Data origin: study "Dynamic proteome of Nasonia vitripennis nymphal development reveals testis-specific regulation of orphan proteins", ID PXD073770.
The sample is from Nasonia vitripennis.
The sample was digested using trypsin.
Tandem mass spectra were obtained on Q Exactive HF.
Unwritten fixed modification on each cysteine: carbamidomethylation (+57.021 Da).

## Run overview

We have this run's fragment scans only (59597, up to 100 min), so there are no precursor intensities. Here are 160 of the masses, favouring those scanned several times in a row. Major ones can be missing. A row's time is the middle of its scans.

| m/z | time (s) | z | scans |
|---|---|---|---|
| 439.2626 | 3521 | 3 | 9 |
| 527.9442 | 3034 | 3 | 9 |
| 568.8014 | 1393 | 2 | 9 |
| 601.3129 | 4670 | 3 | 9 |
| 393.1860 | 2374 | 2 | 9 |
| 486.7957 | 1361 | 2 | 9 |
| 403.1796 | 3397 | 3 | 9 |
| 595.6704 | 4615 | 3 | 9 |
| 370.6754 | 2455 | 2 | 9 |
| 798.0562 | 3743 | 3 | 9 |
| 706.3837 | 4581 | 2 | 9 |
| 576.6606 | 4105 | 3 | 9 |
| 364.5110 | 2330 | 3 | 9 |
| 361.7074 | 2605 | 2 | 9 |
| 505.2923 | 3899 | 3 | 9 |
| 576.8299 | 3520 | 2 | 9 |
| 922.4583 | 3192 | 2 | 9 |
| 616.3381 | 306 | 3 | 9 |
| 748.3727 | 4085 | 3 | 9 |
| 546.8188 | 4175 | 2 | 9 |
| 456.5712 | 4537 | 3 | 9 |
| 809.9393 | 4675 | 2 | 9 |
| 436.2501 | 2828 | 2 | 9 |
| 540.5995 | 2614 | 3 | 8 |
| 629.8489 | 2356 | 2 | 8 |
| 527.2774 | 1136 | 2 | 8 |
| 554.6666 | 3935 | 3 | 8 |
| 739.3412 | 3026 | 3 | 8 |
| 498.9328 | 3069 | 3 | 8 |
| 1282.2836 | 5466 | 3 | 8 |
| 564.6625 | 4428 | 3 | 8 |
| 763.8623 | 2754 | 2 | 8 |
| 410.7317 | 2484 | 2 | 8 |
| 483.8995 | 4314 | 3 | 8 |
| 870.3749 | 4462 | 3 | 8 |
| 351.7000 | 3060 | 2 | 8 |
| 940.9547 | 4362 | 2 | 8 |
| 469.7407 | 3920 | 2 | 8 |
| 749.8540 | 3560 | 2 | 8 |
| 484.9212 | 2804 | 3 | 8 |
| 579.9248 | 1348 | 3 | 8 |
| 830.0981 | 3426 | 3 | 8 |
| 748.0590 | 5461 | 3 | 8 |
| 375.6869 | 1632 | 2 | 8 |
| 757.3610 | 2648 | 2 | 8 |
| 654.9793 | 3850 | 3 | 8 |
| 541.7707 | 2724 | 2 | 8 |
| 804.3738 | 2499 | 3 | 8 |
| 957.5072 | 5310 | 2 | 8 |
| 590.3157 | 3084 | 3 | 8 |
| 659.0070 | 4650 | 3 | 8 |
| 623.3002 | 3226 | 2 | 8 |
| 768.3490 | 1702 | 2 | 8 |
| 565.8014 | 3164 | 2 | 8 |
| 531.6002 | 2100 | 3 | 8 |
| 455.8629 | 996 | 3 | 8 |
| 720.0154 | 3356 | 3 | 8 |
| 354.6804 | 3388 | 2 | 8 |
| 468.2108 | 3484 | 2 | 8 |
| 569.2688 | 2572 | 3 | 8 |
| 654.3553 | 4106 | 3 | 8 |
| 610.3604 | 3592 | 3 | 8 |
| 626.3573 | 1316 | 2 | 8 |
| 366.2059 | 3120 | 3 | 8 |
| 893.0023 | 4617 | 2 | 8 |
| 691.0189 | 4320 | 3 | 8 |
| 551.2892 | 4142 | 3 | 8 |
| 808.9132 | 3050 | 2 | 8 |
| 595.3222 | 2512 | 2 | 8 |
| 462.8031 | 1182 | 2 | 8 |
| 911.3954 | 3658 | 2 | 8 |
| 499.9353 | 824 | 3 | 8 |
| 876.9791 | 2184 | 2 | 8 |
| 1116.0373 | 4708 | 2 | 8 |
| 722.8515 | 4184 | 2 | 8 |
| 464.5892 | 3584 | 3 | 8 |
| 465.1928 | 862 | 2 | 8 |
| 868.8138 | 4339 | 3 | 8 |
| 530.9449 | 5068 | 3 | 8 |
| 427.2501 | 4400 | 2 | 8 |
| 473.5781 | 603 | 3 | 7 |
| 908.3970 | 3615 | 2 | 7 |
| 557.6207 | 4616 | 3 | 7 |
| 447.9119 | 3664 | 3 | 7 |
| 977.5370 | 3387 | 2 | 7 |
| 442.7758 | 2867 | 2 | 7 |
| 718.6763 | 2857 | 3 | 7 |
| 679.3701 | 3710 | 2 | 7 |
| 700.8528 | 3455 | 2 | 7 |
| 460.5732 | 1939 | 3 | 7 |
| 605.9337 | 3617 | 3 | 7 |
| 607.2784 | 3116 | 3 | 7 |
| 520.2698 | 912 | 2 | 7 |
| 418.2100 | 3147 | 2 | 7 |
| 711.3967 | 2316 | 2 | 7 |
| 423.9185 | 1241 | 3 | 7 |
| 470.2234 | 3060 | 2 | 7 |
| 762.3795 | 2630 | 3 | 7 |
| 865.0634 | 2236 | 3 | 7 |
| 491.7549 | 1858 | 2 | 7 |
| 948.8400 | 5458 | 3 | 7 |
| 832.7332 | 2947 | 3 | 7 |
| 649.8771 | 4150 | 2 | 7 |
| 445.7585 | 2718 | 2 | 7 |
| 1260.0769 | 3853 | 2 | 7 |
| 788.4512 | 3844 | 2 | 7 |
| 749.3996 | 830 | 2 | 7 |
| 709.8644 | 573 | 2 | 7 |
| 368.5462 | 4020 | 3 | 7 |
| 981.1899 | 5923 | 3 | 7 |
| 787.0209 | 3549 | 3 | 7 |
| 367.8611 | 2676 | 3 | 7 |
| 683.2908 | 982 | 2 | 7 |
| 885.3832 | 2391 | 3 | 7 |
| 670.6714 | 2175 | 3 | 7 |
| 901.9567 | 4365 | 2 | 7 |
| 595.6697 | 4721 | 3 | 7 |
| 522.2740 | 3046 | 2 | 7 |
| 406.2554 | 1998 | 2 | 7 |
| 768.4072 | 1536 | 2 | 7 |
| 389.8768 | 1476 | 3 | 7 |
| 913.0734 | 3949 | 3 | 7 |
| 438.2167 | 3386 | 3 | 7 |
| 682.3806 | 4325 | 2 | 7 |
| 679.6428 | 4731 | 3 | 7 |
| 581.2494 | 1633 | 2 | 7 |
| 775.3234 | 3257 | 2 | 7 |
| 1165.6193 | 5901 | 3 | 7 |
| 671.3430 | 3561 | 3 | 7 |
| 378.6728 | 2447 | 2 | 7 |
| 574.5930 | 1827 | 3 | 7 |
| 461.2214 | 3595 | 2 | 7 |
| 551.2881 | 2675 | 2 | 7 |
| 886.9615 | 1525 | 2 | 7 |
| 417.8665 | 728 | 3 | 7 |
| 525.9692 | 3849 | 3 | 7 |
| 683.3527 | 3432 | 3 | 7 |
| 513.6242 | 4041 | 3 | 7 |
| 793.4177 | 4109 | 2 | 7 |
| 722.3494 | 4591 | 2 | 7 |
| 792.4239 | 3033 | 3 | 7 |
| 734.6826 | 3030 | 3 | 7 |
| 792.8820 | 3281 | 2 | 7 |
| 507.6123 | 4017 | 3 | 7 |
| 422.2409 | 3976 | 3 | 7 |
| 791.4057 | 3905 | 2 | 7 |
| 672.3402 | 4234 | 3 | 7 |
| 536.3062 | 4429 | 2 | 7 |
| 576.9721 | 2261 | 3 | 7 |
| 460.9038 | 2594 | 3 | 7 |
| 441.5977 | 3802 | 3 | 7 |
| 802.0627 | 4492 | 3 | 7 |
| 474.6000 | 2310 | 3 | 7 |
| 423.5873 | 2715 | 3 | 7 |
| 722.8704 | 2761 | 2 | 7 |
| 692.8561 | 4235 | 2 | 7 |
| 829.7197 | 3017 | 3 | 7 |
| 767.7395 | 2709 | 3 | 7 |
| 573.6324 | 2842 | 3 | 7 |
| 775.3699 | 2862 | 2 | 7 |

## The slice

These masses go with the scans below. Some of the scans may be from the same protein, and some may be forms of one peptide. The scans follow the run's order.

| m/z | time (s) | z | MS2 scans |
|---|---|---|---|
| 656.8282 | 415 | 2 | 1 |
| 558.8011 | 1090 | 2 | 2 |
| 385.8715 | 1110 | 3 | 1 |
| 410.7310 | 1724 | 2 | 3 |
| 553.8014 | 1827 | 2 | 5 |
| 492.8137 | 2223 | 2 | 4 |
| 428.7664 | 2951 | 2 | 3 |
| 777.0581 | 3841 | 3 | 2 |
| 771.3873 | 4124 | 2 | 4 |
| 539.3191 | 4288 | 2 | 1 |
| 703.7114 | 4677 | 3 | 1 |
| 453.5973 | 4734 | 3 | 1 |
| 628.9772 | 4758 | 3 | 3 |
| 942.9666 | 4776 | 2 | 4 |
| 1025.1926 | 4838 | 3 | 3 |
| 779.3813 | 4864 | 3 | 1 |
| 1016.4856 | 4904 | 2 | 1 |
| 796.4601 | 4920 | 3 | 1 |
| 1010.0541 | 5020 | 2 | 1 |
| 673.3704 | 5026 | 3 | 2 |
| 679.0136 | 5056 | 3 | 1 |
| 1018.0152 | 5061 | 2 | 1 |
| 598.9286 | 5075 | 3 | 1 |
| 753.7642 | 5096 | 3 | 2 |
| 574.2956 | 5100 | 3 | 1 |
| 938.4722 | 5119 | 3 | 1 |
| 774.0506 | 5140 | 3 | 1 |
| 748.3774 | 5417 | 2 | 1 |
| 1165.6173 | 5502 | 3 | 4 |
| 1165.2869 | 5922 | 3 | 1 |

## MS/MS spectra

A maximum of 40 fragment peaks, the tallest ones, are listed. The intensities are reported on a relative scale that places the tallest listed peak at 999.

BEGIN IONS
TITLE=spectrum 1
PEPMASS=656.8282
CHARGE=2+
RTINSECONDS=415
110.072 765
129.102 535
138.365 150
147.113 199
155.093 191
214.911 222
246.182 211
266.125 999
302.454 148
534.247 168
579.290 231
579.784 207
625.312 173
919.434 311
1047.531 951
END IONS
Assignment: HQKVDDTNEVK (90%)
Source protein: Apolipophorins (100120378, A0A7M7G5E8)
Labelled peaks: imm(H) = 110.07 | y1-H2O+ = 129.10 | y1+ = 147.11 | y2+ = 246.18 | b2+ = 266.13 | b9++ = 534.25 | y10-H2O++ = 579.29 | y10-NH3++ = 579.78 | y8+ = 919.43 | y9+ = 1047.53

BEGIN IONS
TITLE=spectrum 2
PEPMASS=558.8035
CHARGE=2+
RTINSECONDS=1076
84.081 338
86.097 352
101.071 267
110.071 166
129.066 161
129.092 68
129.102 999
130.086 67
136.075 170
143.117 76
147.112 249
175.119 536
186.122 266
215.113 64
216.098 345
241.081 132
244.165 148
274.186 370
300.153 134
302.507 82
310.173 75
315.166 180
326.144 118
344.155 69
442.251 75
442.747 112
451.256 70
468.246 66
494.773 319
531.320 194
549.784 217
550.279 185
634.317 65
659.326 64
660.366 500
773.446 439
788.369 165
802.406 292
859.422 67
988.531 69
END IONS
Assignment: GASQIEKEVR (99%)
Source protein: Apolipophorins (100120378, A0A7M7G5E8)
Labelled peaks: imm(K-NH3) = 84.08 | imm(L/I) = 86.10 | a2+ = 101.07 | b2+ = 129.07 | y1+ = 175.12 | b3+ = 216.10 | y2+ = 274.19 | b4-H2O+ = 326.14 | b4+ = 344.16 | y7-H2O++ = 442.25 | y7-NH3++ = 442.75 | y7++ = 451.26 | y8++ = 494.77 | y4+ = 531.32 | y5+ = 660.37 | y6+ = 773.45 | y8+ = 988.53

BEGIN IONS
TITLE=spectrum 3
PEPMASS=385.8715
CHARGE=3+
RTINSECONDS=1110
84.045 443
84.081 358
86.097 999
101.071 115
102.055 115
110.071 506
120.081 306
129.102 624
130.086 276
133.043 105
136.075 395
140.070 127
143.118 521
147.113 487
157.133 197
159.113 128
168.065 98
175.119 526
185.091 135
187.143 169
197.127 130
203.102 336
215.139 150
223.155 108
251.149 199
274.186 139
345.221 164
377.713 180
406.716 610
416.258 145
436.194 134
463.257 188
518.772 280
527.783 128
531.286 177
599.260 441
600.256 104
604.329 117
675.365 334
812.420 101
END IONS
Assignment: TELHADQTIK (99%)
Source protein: Apolipophorins (100120378, A0A7M7G5E8)
Labelled peaks: imm(E-H2O) = 84.05 | imm(K-NH3) = 84.08 | imm(L/I) = 86.10 | imm(Q) = 101.07 | imm(E) = 102.06 | imm(H) = 110.07 | y1-H2O+ = 129.10 | y1-NH3+ = 130.09 | y1+ = 147.11 | int(TI-CO) = 187.14 | int(TI-H2O) = 197.13 | a2+ = 203.10 | int(TI) = 215.14 | int(LH-CO) = 223.16 | int(LH) = 251.15 | y7++ = 406.72 | y8++ = 463.26 | y9-H2O++ = 518.77 | y9++ = 527.78 | y5+ = 604.33 | y6+ = 675.37 | y7+ = 812.42

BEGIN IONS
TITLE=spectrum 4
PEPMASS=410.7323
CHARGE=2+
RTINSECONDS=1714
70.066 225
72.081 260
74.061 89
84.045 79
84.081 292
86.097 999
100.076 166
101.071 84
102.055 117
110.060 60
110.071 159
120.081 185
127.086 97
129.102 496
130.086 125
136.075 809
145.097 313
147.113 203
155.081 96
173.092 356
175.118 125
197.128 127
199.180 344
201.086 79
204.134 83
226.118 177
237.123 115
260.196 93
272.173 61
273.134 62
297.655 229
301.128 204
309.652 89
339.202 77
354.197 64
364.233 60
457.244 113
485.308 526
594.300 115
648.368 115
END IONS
Assignment: ATYPQLK (95%)
Source protein: Apolipophorins (100120378, A0A7M7G5E8)
Labelled peaks: imm(P) = 70.07 | imm(T) = 74.06 | imm(Q-NH3) = 84.05 | imm(K-NH3) = 84.08 | imm(L/I) = 86.10 | imm(Q) = 101.07 | y1-H2O+ = 129.10 | y1-NH3+ = 130.09 | imm(Y) = 136.08 | a2+ = 145.10 | y1+ = 147.11 | b2-H2O+ = 155.08 | b2+ = 173.09 | int(PQ) = 226.12 | y2+ = 260.20 | int(PQL) = 339.20 | y4+ = 485.31 | y5+ = 648.37

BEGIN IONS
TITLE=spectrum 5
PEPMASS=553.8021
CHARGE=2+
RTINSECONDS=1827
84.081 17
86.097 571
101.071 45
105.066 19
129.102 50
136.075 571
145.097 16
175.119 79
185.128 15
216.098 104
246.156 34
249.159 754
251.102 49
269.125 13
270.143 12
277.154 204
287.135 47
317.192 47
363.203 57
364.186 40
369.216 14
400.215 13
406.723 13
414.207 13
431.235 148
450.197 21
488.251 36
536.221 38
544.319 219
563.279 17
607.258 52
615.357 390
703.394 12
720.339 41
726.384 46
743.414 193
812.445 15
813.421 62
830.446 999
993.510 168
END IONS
Assignment: IYSQAINAAR (99%)
Source protein: Apolipophorins (100120378, A0A7M7G5E8)
Labelled peaks: imm(L/I) = 86.10 | imm(Q) = 101.07 | imm(Y) = 136.08 | y1+ = 175.12 | int(AI) = 185.13 | int(SQ) = 216.10 | y2+ = 246.16 | a2+ = 249.16 | int(YS) = 251.10 | int(SQA-H2O) = 269.13 | b2+ = 277.15 | int(SQA) = 287.14 | y3+ = 317.19 | b3+ = 364.19 | int(SQAI) = 400.22 | y8-H2O++ = 406.72 | y4-NH3+ = 414.21 | y4+ = 431.24 | int(YSQA) = 450.20 | y9-H2O++ = 488.25 | y5+ = 544.32 | b5+ = 563.28 | y6+ = 615.36 | y7-NH3+ = 726.38 | y7+ = 743.41 | y8-NH3+ = 813.42 | y8+ = 830.45 | y9+ = 993.51

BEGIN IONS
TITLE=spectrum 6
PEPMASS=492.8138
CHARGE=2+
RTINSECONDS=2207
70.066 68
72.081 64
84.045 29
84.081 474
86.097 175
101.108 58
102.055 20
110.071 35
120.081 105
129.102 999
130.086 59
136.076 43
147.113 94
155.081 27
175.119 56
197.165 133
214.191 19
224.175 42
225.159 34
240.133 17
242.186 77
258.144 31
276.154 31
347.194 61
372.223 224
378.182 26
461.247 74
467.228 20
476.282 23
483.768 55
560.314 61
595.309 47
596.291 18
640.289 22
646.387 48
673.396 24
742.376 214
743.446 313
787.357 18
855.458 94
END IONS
Assignment: KLPGLSTIR (99%)
Source protein: Apolipophorins (100120378, A0A7M7G5E8)
Labelled peaks: imm(P) = 70.07 | imm(K-NH3) = 84.08 | imm(L/I) = 86.10 | a1+ = 101.11 | y1+ = 175.12 | a2+ = 214.19 | b2-H2O+ = 224.18 | b2-NH3+ = 225.16 | int(GLS-H2O) = 240.13 | b2+ = 242.19 | int(GLS) = 258.14 | y7++ = 372.22 | y4+ = 476.28 | y6+ = 646.39 | y7+ = 743.45
Further peaks fit a co-eluting peptide: KIFTFAEK, 2+, precursor 492.28. Ions: y1+ = 147.11 | y2+ = 276.15 | y3+ = 347.19 | y5+ = 595.31 | y6+ = 742.38 | y7+ = 855.46

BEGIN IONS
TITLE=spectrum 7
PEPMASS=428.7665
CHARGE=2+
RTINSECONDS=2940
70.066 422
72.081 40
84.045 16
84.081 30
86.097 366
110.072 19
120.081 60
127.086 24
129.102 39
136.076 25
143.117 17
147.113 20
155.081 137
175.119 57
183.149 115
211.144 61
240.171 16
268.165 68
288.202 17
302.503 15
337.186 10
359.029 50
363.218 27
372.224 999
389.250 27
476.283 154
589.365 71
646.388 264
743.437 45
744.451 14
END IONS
Against scan 6, the neutral mass is about 128.09 Da lighter. The peaks in common include scan 6's y1+, y4+, y6+, y7+ and y7++.
Assignment: LPGLSTIR (99%)
Source protein: Apolipophorins (100120378, A0A7M7G5E8)
Labelled peaks: imm(P) = 70.07 | imm(L/I) = 86.10 | int(PG-CO) = 127.09 | int(PG) = 155.08 | y1+ = 175.12 | a2+ = 183.15 | b2+ = 211.14 | a3+ = 240.17 | b3+ = 268.17 | y2+ = 288.20 | y7-H2O++ = 363.22 | y7++ = 372.22 | y3+ = 389.25 | y4+ = 476.28 | y5+ = 589.37 | y6+ = 646.39 | y7+ = 743.44

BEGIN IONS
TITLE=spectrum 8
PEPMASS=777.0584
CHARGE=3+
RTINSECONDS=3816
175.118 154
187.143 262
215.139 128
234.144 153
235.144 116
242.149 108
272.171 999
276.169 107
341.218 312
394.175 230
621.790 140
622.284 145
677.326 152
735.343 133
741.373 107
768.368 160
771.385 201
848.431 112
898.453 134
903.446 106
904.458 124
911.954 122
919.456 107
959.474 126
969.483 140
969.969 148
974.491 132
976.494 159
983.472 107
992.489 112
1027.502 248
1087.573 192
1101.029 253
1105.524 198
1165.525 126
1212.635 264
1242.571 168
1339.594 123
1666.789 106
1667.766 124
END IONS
Assignment: KFAEQLQELHEQLNNICSK (99%)
Source protein: Apolipophorins (100120378, A0A7M7G5E8)
Labelled peaks: y2+ = 234.14 | int(QL) = 242.15 | b2+ = 276.17 | y3+ = 394.18 | y10++ = 621.79 | y6+ = 735.34 | b12++ = 741.37 | p-NH3+++ = 771.39 | y7+ = 848.43 | b15-NH3++ = 903.45 | b15++ = 911.95 | b8+ = 974.49 | y8+ = 976.49 | y16-NH3++ = 983.47 | y17++ = 1027.50 | b9+ = 1087.57 | y18++ = 1101.03 | y9+ = 1105.52 | y10+ = 1242.57

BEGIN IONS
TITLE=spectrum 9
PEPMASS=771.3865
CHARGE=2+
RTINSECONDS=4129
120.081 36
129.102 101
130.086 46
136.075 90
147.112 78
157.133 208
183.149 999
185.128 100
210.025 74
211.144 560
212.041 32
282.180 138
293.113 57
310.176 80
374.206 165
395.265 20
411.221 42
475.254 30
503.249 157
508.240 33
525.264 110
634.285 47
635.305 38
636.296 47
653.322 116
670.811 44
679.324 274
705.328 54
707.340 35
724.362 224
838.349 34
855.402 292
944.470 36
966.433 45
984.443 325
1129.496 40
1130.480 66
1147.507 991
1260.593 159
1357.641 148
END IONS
Assignment: ALPIYEMAQNTYK (99%)
Source protein: Apolipophorins (100120378, A0A7M7G5E8)
Labelled peaks: y1-H2O+ = 129.10 | y1-NH3+ = 130.09 | imm(Y) = 136.08 | y1+ = 147.11 | a2+ = 157.13 | int(LP-CO) = 183.15 | b2+ = 185.13 | int(LP) = 211.14 | b3+ = 282.18 | int(YE) = 293.11 | y2+ = 310.18 | int(PIY) = 374.21 | b4+ = 395.27 | y3+ = 411.22 | int(PIYE) = 503.25 | y4-NH3+ = 508.24 | y4+ = 525.26 | int(PIYEM) = 634.29 | y5-NH3+ = 636.30 | y5+ = 653.32 | y11-NH3++ = 670.81 | y11++ = 679.32 | int(PIYEMA) = 705.33 | y6-NH3+ = 707.34 | y6+ = 724.36 | y7+ = 855.40 | y8-H2O+ = 966.43 | y8+ = 984.44 | y9-H2O+ = 1129.50 | y9-NH3+ = 1130.48 | y9+ = 1147.51 | y10+ = 1260.59 | y11+ = 1357.64

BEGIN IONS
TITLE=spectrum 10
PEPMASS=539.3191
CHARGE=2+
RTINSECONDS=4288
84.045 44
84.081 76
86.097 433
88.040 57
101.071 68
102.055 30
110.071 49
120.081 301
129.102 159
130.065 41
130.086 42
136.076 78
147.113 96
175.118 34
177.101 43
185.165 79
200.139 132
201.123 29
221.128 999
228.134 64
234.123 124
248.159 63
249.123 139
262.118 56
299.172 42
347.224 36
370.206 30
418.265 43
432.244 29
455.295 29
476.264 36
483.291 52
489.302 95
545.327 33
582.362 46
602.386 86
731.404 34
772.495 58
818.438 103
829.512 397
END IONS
Assignment: TFGGLIAAVTK (99%)
Source protein: Apolipophorins (100120378, A0A7M7G5E8)
Labelled peaks: imm(K-NH3) = 84.08 | imm(L/I) = 86.10 | imm(F) = 120.08 | y1-H2O+ = 129.10 | y1-NH3+ = 130.09 | y1+ = 147.11 | int(VT) = 201.12 | a2+ = 221.13 | int(GGL) = 228.13 | y2+ = 248.16 | b2+ = 249.12 | int(FGG) = 262.12 | y3+ = 347.22 | y4+ = 418.27 | y5+ = 489.30 | y6+ = 602.39 | b8+ = 731.40 | y8+ = 772.50 | y9+ = 829.51

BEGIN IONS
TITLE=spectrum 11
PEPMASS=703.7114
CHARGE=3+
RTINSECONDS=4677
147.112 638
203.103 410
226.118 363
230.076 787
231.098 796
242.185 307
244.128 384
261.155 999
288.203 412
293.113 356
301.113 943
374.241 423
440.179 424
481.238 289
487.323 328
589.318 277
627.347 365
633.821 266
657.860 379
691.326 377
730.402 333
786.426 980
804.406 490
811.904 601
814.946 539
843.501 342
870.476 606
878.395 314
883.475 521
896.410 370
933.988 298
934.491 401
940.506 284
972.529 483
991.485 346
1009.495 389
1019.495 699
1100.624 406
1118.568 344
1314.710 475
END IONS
Assignment: TELHADQTIKEIQDILNK (99%)
Source protein: Apolipophorins (100120378, A0A7M7G5E8)
Labelled peaks: y1+ = 147.11 | a2+ = 203.10 | b2+ = 231.10 | int(IK) = 242.19 | y2-NH3+ = 244.13 | y2+ = 261.16 | y3+ = 374.24 | b4+ = 481.24 | y4+ = 487.32 | y15+++ = 589.32 | b11++ = 633.82 | y6+ = 730.40 | b14++ = 811.90 | y14++ = 814.95 | y7+ = 843.50 | b8-H2O+ = 878.40 | y15++ = 883.48 | b8+ = 896.41 | y8+ = 972.53 | b9-H2O+ = 991.49 | b9+ = 1009.50 | y9+ = 1100.62

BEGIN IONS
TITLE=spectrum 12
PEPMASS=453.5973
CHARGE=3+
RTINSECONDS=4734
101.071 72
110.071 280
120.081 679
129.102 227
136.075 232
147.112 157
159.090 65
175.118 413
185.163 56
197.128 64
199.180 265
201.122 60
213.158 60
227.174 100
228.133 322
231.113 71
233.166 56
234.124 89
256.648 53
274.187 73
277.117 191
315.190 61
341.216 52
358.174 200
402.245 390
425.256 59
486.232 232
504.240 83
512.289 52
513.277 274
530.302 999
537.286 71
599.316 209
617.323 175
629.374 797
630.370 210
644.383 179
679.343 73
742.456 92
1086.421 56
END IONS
Assignment: EFVQLLVQQVR (99%)
Source protein: Apolipophorins (100120378, A0A7M7G5E8)
Labelled peaks: imm(Q) = 101.07 | imm(F) = 120.08 | y1+ = 175.12 | int(LV-CO) = 185.16 | int(LL-CO) = 199.18 | int(LV) = 213.16 | int(LL) = 227.17 | int(VQ) = 228.13 | y2+ = 274.19 | b2+ = 277.12 | y5++ = 315.19 | int(VQL) = 341.22 | b3-H2O+ = 358.17 | y3+ = 402.25 | b4-H2O+ = 486.23 | b4+ = 504.24 | y4-H2O+ = 512.29 | y4-NH3+ = 513.28 | y4+ = 530.30 | b5-H2O+ = 599.32 | b5+ = 617.32 | y5+ = 629.37 | y6+ = 742.46

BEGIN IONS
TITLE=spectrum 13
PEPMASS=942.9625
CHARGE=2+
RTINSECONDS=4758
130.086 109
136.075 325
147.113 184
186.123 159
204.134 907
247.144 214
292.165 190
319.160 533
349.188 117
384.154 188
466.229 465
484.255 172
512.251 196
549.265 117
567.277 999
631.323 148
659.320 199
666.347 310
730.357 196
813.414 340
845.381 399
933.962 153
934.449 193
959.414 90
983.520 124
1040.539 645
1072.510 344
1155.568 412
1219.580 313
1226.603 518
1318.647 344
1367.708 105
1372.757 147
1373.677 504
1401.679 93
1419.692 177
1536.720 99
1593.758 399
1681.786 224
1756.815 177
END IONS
Assignment: KYGYFADGGLFVTFDGK (99%)
Source protein: Apolipophorins (100120378, A0A7M7G5E8)
Labelled peaks: y1-NH3+ = 130.09 | imm(Y) = 136.08 | y1+ = 147.11 | y2-H2O+ = 186.12 | y2+ = 204.13 | int(FV) = 247.14 | b2+ = 292.17 | y3+ = 319.16 | b3+ = 349.19 | int(YGY) = 384.15 | y4+ = 466.23 | a4+ = 484.26 | b4+ = 512.25 | y5-H2O+ = 549.27 | y5+ = 567.28 | a5+ = 631.32 | b5+ = 659.32 | y6+ = 666.35 | b6+ = 730.36 | y7+ = 813.41 | b7+ = 845.38 | p-H2O++ = 933.96 | p-NH3++ = 934.45 | y9+ = 983.52 | y10+ = 1040.54 | b10+ = 1072.51 | y11+ = 1155.57 | b11+ = 1219.58 | y12+ = 1226.60 | b12+ = 1318.65 | y13+ = 1373.68 | b13-H2O+ = 1401.68 | b13+ = 1419.69 | y14+ = 1536.72 | y15+ = 1593.76 | b15+ = 1681.79 | y16+ = 1756.82

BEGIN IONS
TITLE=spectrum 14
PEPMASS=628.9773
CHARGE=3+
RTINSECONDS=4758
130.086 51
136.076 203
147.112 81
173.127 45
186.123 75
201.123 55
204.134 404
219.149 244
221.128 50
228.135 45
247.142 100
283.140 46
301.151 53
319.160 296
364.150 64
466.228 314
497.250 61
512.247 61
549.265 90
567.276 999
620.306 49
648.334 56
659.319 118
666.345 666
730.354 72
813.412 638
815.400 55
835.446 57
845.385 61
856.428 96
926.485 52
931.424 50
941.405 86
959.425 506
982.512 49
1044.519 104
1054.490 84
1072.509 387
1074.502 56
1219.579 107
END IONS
The same neutral mass as scan 13, in a different charge state and at about the same time. Recurring here: that scan's b11+, y1+, y2+, y3+, y4+, y5+, y6+ and y7+.
Assignment: KYGYFADGGLFVTFDGK (99%)
Source protein: Apolipophorins (100120378, A0A7M7G5E8)
Labelled peaks: y1-NH3+ = 130.09 | imm(Y) = 136.08 | y1+ = 147.11 | int(VT-CO) = 173.13 | y2-H2O+ = 186.12 | int(VT) = 201.12 | y2+ = 204.13 | int(FV-CO) = 219.15 | int(GGL) = 228.14 | int(FV) = 247.14 | y3-H2O+ = 301.15 | y3+ = 319.16 | int(TFD) = 364.15 | y4+ = 466.23 | b4+ = 512.25 | y5-H2O+ = 549.27 | y5+ = 567.28 | y6-H2O+ = 648.33 | b5+ = 659.32 | y6+ = 666.35 | b6+ = 730.35 | y7+ = 813.41 | b7+ = 845.39 | a9+ = 931.42 | b9-H2O+ = 941.41 | b9+ = 959.43 | a10+ = 1044.52 | b10-H2O+ = 1054.49 | b10+ = 1072.51 | b11+ = 1219.58

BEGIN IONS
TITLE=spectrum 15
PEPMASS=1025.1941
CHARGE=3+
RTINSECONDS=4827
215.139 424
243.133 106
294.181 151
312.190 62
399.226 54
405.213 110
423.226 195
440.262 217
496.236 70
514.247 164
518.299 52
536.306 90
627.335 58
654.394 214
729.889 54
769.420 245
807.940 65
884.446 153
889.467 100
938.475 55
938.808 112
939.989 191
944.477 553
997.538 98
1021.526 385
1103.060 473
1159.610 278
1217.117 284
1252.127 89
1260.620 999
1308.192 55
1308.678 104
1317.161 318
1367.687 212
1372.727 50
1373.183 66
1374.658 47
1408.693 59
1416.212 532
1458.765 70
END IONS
Assignment: ELPTISDLYYTYRPINHLDDTIPPAR (99%)
Source protein: Apolipophorins (100120378, A0A7M7G5E8)
Labelled peaks: a2+ = 215.14 | b2+ = 243.13 | a3+ = 312.19 | int(PTIS) = 399.23 | b4-H2O+ = 423.23 | y4+ = 440.26 | int(PTISD) = 514.25 | b5-H2O+ = 536.31 | int(PTISDL) = 627.34 | y6+ = 654.39 | y13++ = 729.89 | y7+ = 769.42 | y14++ = 807.94 | y8+ = 884.45 | y15++ = 889.47 | y16++ = 939.99 | y24+++ = 944.48 | y9+ = 997.54 | y17++ = 1021.53 | y18++ = 1103.06 | y19++ = 1159.61 | y20++ = 1217.12 | b21-H2O++ = 1252.13 | y21++ = 1260.62 | y22++ = 1317.16 | y23++ = 1367.69 | y24++ = 1416.21 | y13+ = 1458.77

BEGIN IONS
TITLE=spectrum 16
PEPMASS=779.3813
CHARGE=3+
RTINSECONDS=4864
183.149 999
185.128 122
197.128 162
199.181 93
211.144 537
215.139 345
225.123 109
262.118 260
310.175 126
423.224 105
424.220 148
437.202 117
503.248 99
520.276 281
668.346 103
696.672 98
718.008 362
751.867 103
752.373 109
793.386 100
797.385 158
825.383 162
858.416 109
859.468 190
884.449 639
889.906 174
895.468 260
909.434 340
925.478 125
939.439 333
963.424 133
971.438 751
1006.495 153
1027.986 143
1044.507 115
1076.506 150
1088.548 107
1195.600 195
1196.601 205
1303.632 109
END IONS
Against scan 9, the neutral mass is about 794.36 Da heavier. Recurring here: scan 9's b2+ and y2+. Shifted by that mass, divided by the ion's charge: scan 9's y11++ to 1076.51 (y17++ here).
Assignment: ALPIYEM(+15.99)AQNTYKELMNYK (99%)
Source protein: Apolipophorins (100120378, A0A7M7G5E8)
Labelled peaks: b2+ = 185.13 | y2+ = 310.18 | y3+ = 424.22 | int(PIYE) = 503.25 | y5+ = 668.35 | y17+++ = 718.01 | y12++ = 751.87 | y12++ isotope = 752.37 | y13-CH4SO++ = 793.39 | y6+ = 797.39 | y13++ = 825.38 | y14++ = 889.91 | y7+ = 925.48 | y15-CH4SO++ = 939.44 | y15++ = 971.44 | y16++ = 1027.99 | y17-CH4SO++ = 1044.51 | y17++ = 1076.51 | y8+ = 1088.55 | y10+ = 1303.63

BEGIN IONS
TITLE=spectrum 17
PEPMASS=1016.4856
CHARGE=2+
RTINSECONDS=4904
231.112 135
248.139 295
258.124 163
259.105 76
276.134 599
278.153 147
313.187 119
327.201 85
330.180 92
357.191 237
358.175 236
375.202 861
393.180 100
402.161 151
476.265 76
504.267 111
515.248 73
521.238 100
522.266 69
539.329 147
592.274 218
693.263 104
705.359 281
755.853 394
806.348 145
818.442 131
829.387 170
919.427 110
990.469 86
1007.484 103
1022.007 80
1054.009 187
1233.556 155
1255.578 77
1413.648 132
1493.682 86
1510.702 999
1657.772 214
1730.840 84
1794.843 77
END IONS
Assignment: QFVFPGTCNYILAQDMK (99%)
Source protein: Apolipophorins (100120378, A0A7M7G5E8)
Labelled peaks: a2+ = 248.14 | b2-H2O+ = 258.12 | b2-NH3+ = 259.11 | b2+ = 276.13 | y2+ = 278.15 | int(LAQ) = 313.19 | b3-H2O+ = 357.19 | b3-NH3+ = 358.18 | b3+ = 375.20 | y3+ = 393.18 | y4+ = 521.24 | b4+ = 522.27 | y5+ = 592.27 | int(PGTCNY) = 693.26 | y6+ = 705.36 | y13++ = 755.85 | y7+ = 818.44 | y14++ = 829.39 | p-H2O++ = 1007.48 | y10+ = 1255.58 | y12+ = 1413.65 | y13-NH3+ = 1493.68 | y13+ = 1510.70 | y14+ = 1657.77

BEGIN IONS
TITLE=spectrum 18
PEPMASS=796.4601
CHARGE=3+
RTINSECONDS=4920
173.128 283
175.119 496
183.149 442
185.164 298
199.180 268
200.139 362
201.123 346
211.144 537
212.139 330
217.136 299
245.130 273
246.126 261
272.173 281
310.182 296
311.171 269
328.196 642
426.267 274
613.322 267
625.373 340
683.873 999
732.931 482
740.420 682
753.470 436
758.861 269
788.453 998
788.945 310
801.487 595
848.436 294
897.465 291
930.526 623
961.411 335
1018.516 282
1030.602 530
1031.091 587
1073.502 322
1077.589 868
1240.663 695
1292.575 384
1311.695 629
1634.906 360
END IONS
Assignment: KAQPSLKPLIAYFEGELNKLK (90%)
Source protein: Apolipophorins (100120378, A0A7M7G5E8)
Labelled peaks: b2+ = 200.14 | b3-H2O+ = 310.18 | b3-NH3+ = 311.17 | b3+ = 328.20 | b6+ = 625.37 | b7+ = 753.47 | y7+ = 801.49 | y8+ = 930.53 | y18++ = 1030.60 | y9+ = 1077.59 | y10+ = 1240.66 | y11+ = 1311.70 | y14+ = 1634.91

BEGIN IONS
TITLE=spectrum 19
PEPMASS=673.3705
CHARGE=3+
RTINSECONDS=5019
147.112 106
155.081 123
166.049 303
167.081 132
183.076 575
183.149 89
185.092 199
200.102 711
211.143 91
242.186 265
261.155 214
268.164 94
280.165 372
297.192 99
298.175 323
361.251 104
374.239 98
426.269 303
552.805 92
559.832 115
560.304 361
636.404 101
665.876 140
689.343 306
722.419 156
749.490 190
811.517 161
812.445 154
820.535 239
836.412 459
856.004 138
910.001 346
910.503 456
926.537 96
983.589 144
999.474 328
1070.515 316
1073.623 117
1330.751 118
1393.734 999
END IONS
Assignment: AQPSLKPLIAYFEGELNK (99%)
Source protein: Apolipophorins (100120378, A0A7M7G5E8)
Labelled peaks: y1+ = 147.11 | int(PS-H2O) = 167.08 | b2-NH3+ = 183.08 | int(PL-CO) = 183.15 | int(PS) = 185.09 | b2+ = 200.10 | int(PL) = 211.14 | int(LK) = 242.19 | y2+ = 261.16 | int(PSL-H2O) = 280.17 | int(PSL) = 298.18 | y3+ = 374.24 | int(PSLK) = 426.27 | y5+ = 560.30 | int(PSLKPL) = 636.40 | y6+ = 689.34 | b7+ = 722.42 | y7+ = 836.41 | y16++ = 910.00 | y16++ isotope = 910.50 | y8+ = 999.47 | y9+ = 1070.52 | y12+ = 1393.73

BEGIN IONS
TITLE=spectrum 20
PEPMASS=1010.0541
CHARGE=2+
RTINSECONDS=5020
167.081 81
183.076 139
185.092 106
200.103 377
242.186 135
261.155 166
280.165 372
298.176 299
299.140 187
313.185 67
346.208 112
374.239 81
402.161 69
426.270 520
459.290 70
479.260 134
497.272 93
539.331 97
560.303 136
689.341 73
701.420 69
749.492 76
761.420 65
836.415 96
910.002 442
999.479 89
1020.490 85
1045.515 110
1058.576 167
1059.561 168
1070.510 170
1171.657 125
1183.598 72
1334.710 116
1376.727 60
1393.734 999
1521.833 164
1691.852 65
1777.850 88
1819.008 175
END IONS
Assignment: AQPSLKPLIAYFEGELNK as its M+1 isotope (99%)
Source protein: Apolipophorins (100120378, A0A7M7G5E8)
Labelled peaks: int(PS-H2O) = 167.08 | b2-NH3+ = 183.08 | int(PS) = 185.09 | b2+ = 200.10 | int(LK) = 242.19 | y2+ = 261.16 | int(PSL-H2O) = 280.17 | int(PSL) = 298.18 | y3+ = 374.24 | int(PSLK) = 426.27 | b5-H2O+ = 479.26 | b5+ = 497.27 | y5+ = 560.30 | y6+ = 689.34 | y13++ = 761.42 | y7+ = 836.42 | y16++ = 910.00 | y8+ = 999.48 | y9+ = 1070.51 | y10+ = 1183.60 | y12+ = 1393.73 | y13+ = 1521.83 | y16+ = 1819.01

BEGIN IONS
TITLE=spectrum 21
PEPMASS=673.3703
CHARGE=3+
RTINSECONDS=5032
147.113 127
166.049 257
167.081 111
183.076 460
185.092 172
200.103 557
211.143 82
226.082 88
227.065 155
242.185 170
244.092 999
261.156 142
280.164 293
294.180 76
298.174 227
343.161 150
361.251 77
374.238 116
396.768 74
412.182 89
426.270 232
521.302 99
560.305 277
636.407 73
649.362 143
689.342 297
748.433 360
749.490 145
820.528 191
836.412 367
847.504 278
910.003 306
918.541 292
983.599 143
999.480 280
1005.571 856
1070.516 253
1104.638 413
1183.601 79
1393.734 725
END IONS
The same precursor as scan 19 and at about the same time. The peaks in common include scan 19's y3+, y5+, y6+, y7+, y8+, y9+, y12+ and y16++.
Assignment: AQPSLKPLIAYFEGELNK (99%)
Source protein: Apolipophorins (100120378, A0A7M7G5E8)
Labelled peaks: y1+ = 147.11 | b2-NH3+ = 183.08 | b2+ = 200.10 | y2+ = 261.16 | int(PSL-H2O) = 280.16 | int(PSL) = 298.17 | y3+ = 374.24 | int(PSLK) = 426.27 | y5+ = 560.31 | int(PSLKPL) = 636.41 | y6+ = 689.34 | y7+ = 836.41 | y16++ = 910.00 | y8+ = 999.48 | y9+ = 1070.52 | y10+ = 1183.60 | y12+ = 1393.73

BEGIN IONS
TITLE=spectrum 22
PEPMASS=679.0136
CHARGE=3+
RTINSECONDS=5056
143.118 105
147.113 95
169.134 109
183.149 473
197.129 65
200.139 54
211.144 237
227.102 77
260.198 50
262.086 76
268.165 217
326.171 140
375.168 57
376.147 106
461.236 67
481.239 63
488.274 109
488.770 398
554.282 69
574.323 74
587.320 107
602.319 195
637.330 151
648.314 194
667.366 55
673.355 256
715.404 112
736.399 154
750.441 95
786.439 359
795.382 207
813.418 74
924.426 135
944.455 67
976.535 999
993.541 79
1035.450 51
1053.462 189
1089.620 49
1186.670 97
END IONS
Assignment: IPDYIIAPVEEFCNNIK (99%)
Source protein: Apolipophorins (100120378, A0A7M7G5E8)
Labelled peaks: y1+ = 147.11 | int(PV-CO) = 169.13 | a2+ = 183.15 | int(PV) = 197.13 | b2+ = 211.14 | y2+ = 260.20 | b3+ = 326.17 | int(PDY) = 376.15 | a5+ = 574.32 | b5+ = 602.32 | y5+ = 648.31 | int(PDYIIA) = 673.36 | b6+ = 715.40 | b7+ = 786.44 | y6+ = 795.38 | y7+ = 924.43 | y8-H2O+ = 1035.45 | y8+ = 1053.46
Further peaks fit a co-eluting peptide: GLPLPEVLDLYK, 2+, precursor 678.89. Ions: b3+ = 268.17 | y6+ = 750.44 | y8+ = 976.54 | y9+ = 1089.62 | y10+ = 1186.67

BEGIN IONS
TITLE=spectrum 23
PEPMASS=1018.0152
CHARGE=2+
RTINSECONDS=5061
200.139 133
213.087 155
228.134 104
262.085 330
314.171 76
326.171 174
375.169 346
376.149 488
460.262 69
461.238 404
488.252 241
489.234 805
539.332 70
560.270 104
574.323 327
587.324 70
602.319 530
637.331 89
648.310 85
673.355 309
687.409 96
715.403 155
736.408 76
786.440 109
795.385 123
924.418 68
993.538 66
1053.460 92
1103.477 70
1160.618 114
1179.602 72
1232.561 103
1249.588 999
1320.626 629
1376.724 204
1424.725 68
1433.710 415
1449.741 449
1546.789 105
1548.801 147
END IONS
The same neutral mass as scan 22, in a different charge state and at about the same time. The peaks in common include scan 22's b3+, b5+, b6+, b7+, y5+, y6+, y7+ and y8+.
Assignment: IPDYIIAPVEEFCNNIK (99%)
Source protein: Apolipophorins (100120378, A0A7M7G5E8)
Labelled peaks: int(NI-CO) = 200.14 | int(PD) = 213.09 | int(NI) = 228.13 | b3+ = 326.17 | int(PDY) = 376.15 | a4+ = 461.24 | b4+ = 489.23 | a5+ = 574.32 | b5+ = 602.32 | y5+ = 648.31 | int(PDYIIA) = 673.36 | a6+ = 687.41 | b6+ = 715.40 | b7+ = 786.44 | y6+ = 795.39 | y7+ = 924.42 | y8+ = 1053.46 | y10-NH3+ = 1232.56 | y10+ = 1249.59 | y11+ = 1320.63 | y12+ = 1433.71 | y13+ = 1546.79

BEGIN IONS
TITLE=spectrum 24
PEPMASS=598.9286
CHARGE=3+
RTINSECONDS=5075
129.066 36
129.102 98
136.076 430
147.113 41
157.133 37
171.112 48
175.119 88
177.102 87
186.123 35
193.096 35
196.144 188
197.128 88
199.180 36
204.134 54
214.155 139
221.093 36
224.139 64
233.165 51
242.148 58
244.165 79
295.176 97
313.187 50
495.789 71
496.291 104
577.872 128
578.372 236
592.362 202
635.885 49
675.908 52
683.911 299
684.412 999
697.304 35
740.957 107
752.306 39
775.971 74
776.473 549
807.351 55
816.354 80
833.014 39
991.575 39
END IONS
Assignment: YGYFADGGLFVTFDGK, carrying a calcium ion in place of two protons (+37.947 Da) at an undetermined site (40%)
Source protein: Apolipophorins (100120378, A0A7M7G5E8), if the peptide is right
Labelled peaks: y1-H2O+ = 129.10 | imm(Y) = 136.08 | y1+ = 147.11 | y2-H2O+ = 186.12 | a2+ = 193.10 | y2+ = 204.13 | b2+ = 221.09 | y13-H2O++ = 697.30 | y15-H2O++ = 807.35 | y15++ = 816.35

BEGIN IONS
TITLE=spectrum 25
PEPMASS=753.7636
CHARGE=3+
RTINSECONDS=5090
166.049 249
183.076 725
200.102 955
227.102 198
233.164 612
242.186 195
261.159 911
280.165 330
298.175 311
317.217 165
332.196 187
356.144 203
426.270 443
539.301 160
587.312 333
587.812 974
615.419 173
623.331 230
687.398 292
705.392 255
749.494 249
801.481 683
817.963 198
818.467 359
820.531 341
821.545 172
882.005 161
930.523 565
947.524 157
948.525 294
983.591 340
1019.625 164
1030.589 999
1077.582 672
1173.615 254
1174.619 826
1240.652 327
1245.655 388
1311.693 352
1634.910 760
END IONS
Relative to scan 18, the neutral mass is about 128.09 Da lighter. Shared peaks include scan 18's y7+, y8+, y9+, y10+, y11+, y14+ and y18++. Moved by the same mass: that scan's b3+ to 200.10 (b2+ here).
Assignment: AQPSLKPLIAYFEGELNKLK (90%)
Source protein: Apolipophorins (100120378, A0A7M7G5E8)
Labelled peaks: b2-NH3+ = 183.08 | b2+ = 200.10 | y2-H2O+ = 242.19 | int(PSL-H2O) = 280.17 | int(PSL) = 298.18 | int(PSLK) = 426.27 | y9++ = 539.30 | y5+ = 615.42 | y18+++ = 687.40 | b7-NH3+ = 705.39 | y7+ = 801.48 | y14++ = 817.96 | b8-NH3+ = 818.47 | y15++ = 882.01 | y8+ = 930.52 | b10+ = 1019.63 | y18++ = 1030.59 | y9+ = 1077.58 | y10+ = 1240.65 | y11+ = 1311.69 | y14+ = 1634.91

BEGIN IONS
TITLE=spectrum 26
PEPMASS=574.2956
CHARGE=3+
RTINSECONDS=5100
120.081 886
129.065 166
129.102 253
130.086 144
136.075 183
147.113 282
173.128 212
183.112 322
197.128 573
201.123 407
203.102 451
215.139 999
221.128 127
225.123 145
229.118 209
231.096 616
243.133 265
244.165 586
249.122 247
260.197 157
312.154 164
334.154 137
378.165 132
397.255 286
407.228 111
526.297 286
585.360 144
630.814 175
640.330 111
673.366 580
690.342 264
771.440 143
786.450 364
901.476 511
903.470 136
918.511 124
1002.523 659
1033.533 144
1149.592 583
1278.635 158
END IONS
Assignment: EIVTEFTDLFEHLK (99%)
Source protein: Apolipophorins (100120378, A0A7M7G5E8)
Labelled peaks: imm(F) = 120.08 | y1-H2O+ = 129.10 | y1-NH3+ = 130.09 | y1+ = 147.11 | int(VT-CO) = 173.13 | int(VT-H2O) = 183.11 | int(VT) = 201.12 | int(TE-CO) = 203.10 | a2+ = 215.14 | int(FT-CO) = 221.13 | b2-H2O+ = 225.12 | int(DL) = 229.12 | int(TE) = 231.10 | b2+ = 243.13 | int(FT) = 249.12 | y2+ = 260.20 | int(TEF) = 378.17 | y3+ = 397.26 | y4+ = 526.30 | y10-H2O++ = 630.81 | y5+ = 673.37 | y11++ = 690.34 | y6+ = 786.45 | y7+ = 901.48 | y8+ = 1002.52 | y9+ = 1149.59 | y10+ = 1278.64

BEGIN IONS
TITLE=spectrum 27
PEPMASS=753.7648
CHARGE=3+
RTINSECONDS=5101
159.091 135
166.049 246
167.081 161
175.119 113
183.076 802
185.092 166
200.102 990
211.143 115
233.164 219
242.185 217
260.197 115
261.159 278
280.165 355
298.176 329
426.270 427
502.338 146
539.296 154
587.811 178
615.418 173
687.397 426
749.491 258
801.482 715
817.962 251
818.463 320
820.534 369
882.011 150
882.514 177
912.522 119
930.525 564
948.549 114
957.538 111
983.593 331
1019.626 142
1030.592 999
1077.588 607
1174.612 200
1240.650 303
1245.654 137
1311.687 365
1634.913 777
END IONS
Same precursor as scan 25 and at about the same time. Shared peaks include scan 25's y9++, y10+, y11+, y14+, y14++, y15++, y18++ and y18+++.
Assignment: AQPSLKPLIAYFEGELNKLK (99%)
Source protein: Apolipophorins (100120378, A0A7M7G5E8)
Labelled peaks: int(PS-H2O) = 167.08 | b2-NH3+ = 183.08 | int(PS) = 185.09 | b2+ = 200.10 | int(PL) = 211.14 | y2-H2O+ = 242.19 | y2+ = 260.20 | int(PSL-H2O) = 280.17 | int(PSL) = 298.18 | int(PSLK) = 426.27 | y4+ = 502.34 | y9++ = 539.30 | y5+ = 615.42 | y18+++ = 687.40 | y7+ = 801.48 | y14++ = 817.96 | y14++ isotope = 818.46 | y15++ = 882.01 | y15++ isotope = 882.51 | y8-H2O+ = 912.52 | y8+ = 930.53 | b10+ = 1019.63 | y18++ = 1030.59 | y9+ = 1077.59 | y10+ = 1240.65 | y11+ = 1311.69 | y14+ = 1634.91

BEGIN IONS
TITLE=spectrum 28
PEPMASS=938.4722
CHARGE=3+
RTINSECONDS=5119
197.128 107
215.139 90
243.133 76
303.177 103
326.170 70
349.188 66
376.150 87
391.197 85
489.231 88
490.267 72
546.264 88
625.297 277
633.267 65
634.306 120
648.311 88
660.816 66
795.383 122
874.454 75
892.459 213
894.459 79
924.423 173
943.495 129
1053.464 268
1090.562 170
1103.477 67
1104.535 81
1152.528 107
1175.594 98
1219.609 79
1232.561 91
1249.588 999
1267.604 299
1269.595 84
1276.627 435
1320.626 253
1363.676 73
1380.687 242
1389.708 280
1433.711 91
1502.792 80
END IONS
Compared with scan 22, this peptide measures about 778.38 Da heavier. Shared peaks include scan 22's y5+, y6+, y7+ and y8+. Shifted by that mass: that scan's b3+ to 1104.54 (b9+ here), b5+ to 1380.69 (b11+ here).
Assignment: ELMNYKIPDYIIAPVEEFCNNIK (99%)
Source protein: Apolipophorins (100120378, A0A7M7G5E8)
Labelled peaks: int(PV) = 197.13 | a2+ = 215.14 | b2+ = 243.13 | int(IPD) = 326.17 | int(PDY) = 376.15 | int(IPDY) = 489.23 | y10++ = 625.30 | b5-H2O+ = 633.27 | b10++ = 634.31 | y5+ = 648.31 | y11++ = 660.82 | y6+ = 795.38 | b7-H2O+ = 874.45 | b7+ = 892.46 | y7+ = 924.42 | y8+ = 1053.46 | b9+ = 1104.54 | y9+ = 1152.53 | y10-NH3+ = 1232.56 | y10+ = 1249.59 | b10+ = 1267.60 | y11+ = 1320.63 | b11+ = 1380.69 | y12+ = 1433.71

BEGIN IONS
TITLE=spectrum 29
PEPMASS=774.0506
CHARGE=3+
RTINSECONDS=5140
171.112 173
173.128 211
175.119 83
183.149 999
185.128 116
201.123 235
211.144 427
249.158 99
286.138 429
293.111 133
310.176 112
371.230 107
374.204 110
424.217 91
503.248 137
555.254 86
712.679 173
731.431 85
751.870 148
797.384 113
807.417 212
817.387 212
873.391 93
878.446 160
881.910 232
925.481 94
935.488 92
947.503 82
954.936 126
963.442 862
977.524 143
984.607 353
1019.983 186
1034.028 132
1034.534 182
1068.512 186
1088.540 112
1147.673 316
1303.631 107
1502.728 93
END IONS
Compared with scan 16, this peptide measures about 15.99 Da lighter. Recurring here: scan 16's b2+, y2+, y3+, y6+, y7+, y8+, y10+ and y12++. Shifted by that mass, divided by the ion's charge: that scan's y13++ to 817.39, y14++ to 881.91, y15++ to 963.44, y16++ to 1019.98, y17++ to 1068.51.
Assignment: ALPIYEMAQNTYKELMNYK (99%)
Source protein: Apolipophorins (100120378, A0A7M7G5E8)
Labelled peaks: b2+ = 185.13 | y2+ = 310.18 | int(KEL) = 371.23 | int(PIY) = 374.20 | y3+ = 424.22 | int(PIYE) = 503.25 | y4+ = 555.25 | y17+++ = 712.68 | y12++ = 751.87 | y6+ = 797.38 | y13++ = 817.39 | y14-NH3++ = 873.39 | y14++ = 881.91 | y7+ = 925.48 | y15-NH3++ = 954.94 | y15++ = 963.44 | y16++ = 1019.98 | y17++ = 1068.51 | y8+ = 1088.54 | y10+ = 1303.63 | y12+ = 1502.73

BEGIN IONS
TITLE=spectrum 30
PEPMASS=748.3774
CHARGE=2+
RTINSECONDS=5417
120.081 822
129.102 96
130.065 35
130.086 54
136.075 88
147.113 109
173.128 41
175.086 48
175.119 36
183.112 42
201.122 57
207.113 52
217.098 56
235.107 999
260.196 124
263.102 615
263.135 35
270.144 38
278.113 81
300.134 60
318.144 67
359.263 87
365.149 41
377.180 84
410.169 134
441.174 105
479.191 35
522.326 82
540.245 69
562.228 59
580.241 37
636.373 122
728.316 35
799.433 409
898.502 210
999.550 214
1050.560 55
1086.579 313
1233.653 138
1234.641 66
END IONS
Assignment: DFFSTVYNYVLK (99%)
Source protein: Apolipophorins (100120378, A0A7M7G5E8)
Labelled peaks: imm(F) = 120.08 | y1-H2O+ = 129.10 | y1-NH3+ = 130.09 | imm(Y) = 136.08 | y1+ = 147.11 | int(TV-CO) = 173.13 | int(TV-H2O) = 183.11 | int(TV) = 201.12 | a2+ = 235.11 | y2+ = 260.20 | b2+ = 263.10 | int(YN) = 278.11 | y3+ = 359.26 | int(VYN) = 377.18 | b3+ = 410.17 | int(YNY) = 441.17 | b4-H2O+ = 479.19 | y4+ = 522.33 | int(VYNY) = 540.25 | b5-H2O+ = 580.24 | y5+ = 636.37 | y6+ = 799.43 | y7+ = 898.50 | y8+ = 999.55 | y9+ = 1086.58 | y10+ = 1233.65

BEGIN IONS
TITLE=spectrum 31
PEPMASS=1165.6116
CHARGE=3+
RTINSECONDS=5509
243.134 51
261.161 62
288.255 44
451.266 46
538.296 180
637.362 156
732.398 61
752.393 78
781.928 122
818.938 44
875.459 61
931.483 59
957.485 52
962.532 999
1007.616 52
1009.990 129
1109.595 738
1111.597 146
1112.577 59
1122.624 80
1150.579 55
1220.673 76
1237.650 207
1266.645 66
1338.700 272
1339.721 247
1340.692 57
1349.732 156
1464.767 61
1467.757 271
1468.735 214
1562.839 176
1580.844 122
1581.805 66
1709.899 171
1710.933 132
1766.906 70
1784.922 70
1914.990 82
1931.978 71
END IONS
Assignment: SIIGLLQSHATVENVFGFLETQFPIDVSYLR as its M+1 isotope (75%); alternatively SIIGLLQSHATVEN(+0.98)VFGFLETQFPIDVSYLR (5%)
Source protein: Apolipophorins (100120378, A0A7M7G5E8)
Labelled peaks (top candidate): int(LE) = 243.13 | int(FL) = 261.16 | y3+ = 451.27 | y4+ = 538.30 | y5+ = 637.36 | b14++ = 732.40 | y6+ = 752.39 | b15++ = 781.93 | b17-NH3++ = 875.46 | y16-H2O++ = 957.49 | y8+ = 962.53 | y9+ = 1109.60 | y10+ = 1237.65 | b23++ = 1266.65 | y11+ = 1338.70 | b13+ = 1349.73 | y12+ = 1467.76 | b15+ = 1562.84 | y13+ = 1580.84 | y28-H2O++ = 1581.81 | b16+ = 1709.90 | y15-H2O+ = 1766.91 | y15+ = 1784.92 | y16-NH3+ = 1914.99 | y16+ = 1931.98

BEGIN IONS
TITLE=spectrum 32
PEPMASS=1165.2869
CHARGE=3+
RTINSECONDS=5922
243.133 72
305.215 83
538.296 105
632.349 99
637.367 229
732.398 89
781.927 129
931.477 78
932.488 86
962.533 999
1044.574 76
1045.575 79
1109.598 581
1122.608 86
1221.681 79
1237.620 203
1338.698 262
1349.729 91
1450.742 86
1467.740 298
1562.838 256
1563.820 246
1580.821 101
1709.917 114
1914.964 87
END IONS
Assignment: SIIGLLQSHATVENVFGFLETQFPIDVSYLR (90%)
Source protein: Apolipophorins (100120378, A0A7M7G5E8)
Labelled peaks: int(LE) = 243.13 | y4+ = 538.30 | y5+ = 637.37 | b14++ = 732.40 | b15++ = 781.93 | y8+ = 962.53 | y9+ = 1109.60 | y21++ = 1237.62 | y11+ = 1338.70 | b13+ = 1349.73 | y12-NH3+ = 1450.74 | y12+ = 1467.74 | b15+ = 1562.84 | y13-NH3+ = 1563.82 | y13+ = 1580.82 | b16+ = 1709.92 | y16-NH3+ = 1914.96

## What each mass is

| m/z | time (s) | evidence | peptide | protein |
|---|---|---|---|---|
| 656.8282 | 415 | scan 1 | HQKVDDTNEVK | Apolipophorins (A0A7M7G5E8) |
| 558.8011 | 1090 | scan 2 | GASQIEKEVR | Apolipophorins (A0A7M7G5E8) |
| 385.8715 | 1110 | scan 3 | TELHADQTIK | Apolipophorins (A0A7M7G5E8) |
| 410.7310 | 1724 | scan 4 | ATYPQLK | Apolipophorins (A0A7M7G5E8) |
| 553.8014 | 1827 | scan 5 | IYSQAINAAR | Apolipophorins (A0A7M7G5E8) |
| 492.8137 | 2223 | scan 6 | KLPGLSTIR | Apolipophorins (A0A7M7G5E8) |
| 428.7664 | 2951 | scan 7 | LPGLSTIR | Apolipophorins (A0A7M7G5E8) |
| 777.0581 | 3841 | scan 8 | KFAEQLQELHEQLNNICSK | Apolipophorins (A0A7M7G5E8) |
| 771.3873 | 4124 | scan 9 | ALPIYEMAQNTYK | Apolipophorins (A0A7M7G5E8) |
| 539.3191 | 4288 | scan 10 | TFGGLIAAVTK | Apolipophorins (A0A7M7G5E8) |
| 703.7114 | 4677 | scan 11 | TELHADQTIKEIQDILNK | Apolipophorins (A0A7M7G5E8) |
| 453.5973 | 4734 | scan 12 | EFVQLLVQQVR | Apolipophorins (A0A7M7G5E8) |
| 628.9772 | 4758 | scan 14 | KYGYFADGGLFVTFDGK | Apolipophorins (A0A7M7G5E8) |
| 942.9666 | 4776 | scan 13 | KYGYFADGGLFVTFDGK | Apolipophorins (A0A7M7G5E8) |
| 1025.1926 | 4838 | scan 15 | ELPTISDLYYTYRPINHLDDTIPPAR | Apolipophorins (A0A7M7G5E8) |
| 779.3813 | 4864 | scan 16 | ALPIYEM(+15.99)AQNTYKELMNYK | Apolipophorins (A0A7M7G5E8) |
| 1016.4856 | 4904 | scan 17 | QFVFPGTCNYILAQDMK | Apolipophorins (A0A7M7G5E8) |
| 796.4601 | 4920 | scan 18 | KAQPSLKPLIAYFEGELNKLK | Apolipophorins (A0A7M7G5E8) |
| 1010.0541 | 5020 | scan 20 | AQPSLKPLIAYFEGELNK as its M+1 isotope | Apolipophorins (A0A7M7G5E8) |
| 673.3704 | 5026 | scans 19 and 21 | AQPSLKPLIAYFEGELNK | Apolipophorins (A0A7M7G5E8) |
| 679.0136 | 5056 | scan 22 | IPDYIIAPVEEFCNNIK | Apolipophorins (A0A7M7G5E8) |
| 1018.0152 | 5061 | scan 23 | IPDYIIAPVEEFCNNIK | Apolipophorins (A0A7M7G5E8) |
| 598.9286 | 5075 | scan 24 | YGYFADGGLFVTFDGK with a calcium ion in place of two protons (+37.947 Da) (unlocalised) (only a guess) | Apolipophorins (A0A7M7G5E8), if the peptide is right |
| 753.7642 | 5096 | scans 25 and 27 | AQPSLKPLIAYFEGELNKLK | Apolipophorins (A0A7M7G5E8) |
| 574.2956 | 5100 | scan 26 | EIVTEFTDLFEHLK | Apolipophorins (A0A7M7G5E8) |
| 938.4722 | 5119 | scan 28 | ELMNYKIPDYIIAPVEEFCNNIK | Apolipophorins (A0A7M7G5E8) |
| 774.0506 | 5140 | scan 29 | ALPIYEMAQNTYKELMNYK | Apolipophorins (A0A7M7G5E8) |
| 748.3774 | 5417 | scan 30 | DFFSTVYNYVLK | Apolipophorins (A0A7M7G5E8) |
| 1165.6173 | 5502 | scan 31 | SIIGLLQSHATVENVFGFLETQFPIDVSYLR as its M+1 isotope (modification uncertain) | Apolipophorins (A0A7M7G5E8) |
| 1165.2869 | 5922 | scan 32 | SIIGLLQSHATVENVFGFLETQFPIDVSYLR | Apolipophorins (A0A7M7G5E8) |

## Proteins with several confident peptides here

- Scans 1, 2, 3, 4, 5, 6, 7, 8, 9, 10, 11, 12, 13, 14, 15, 16, 17, 18, 19, 20, 21, 22, 23, 25, 26, 27, 28, 29, 30, 31 and 32: 24 peptides of Apolipophorins (100120378, A0A7M7G5E8). These scans cover residues 2474-2537, 2541-2559, 2566-2572, 2632-2688, 2698-2709, 2713-2723, 2725-2774 and 2785-2844 of its 3385 residues. Scan 24 may belong here too.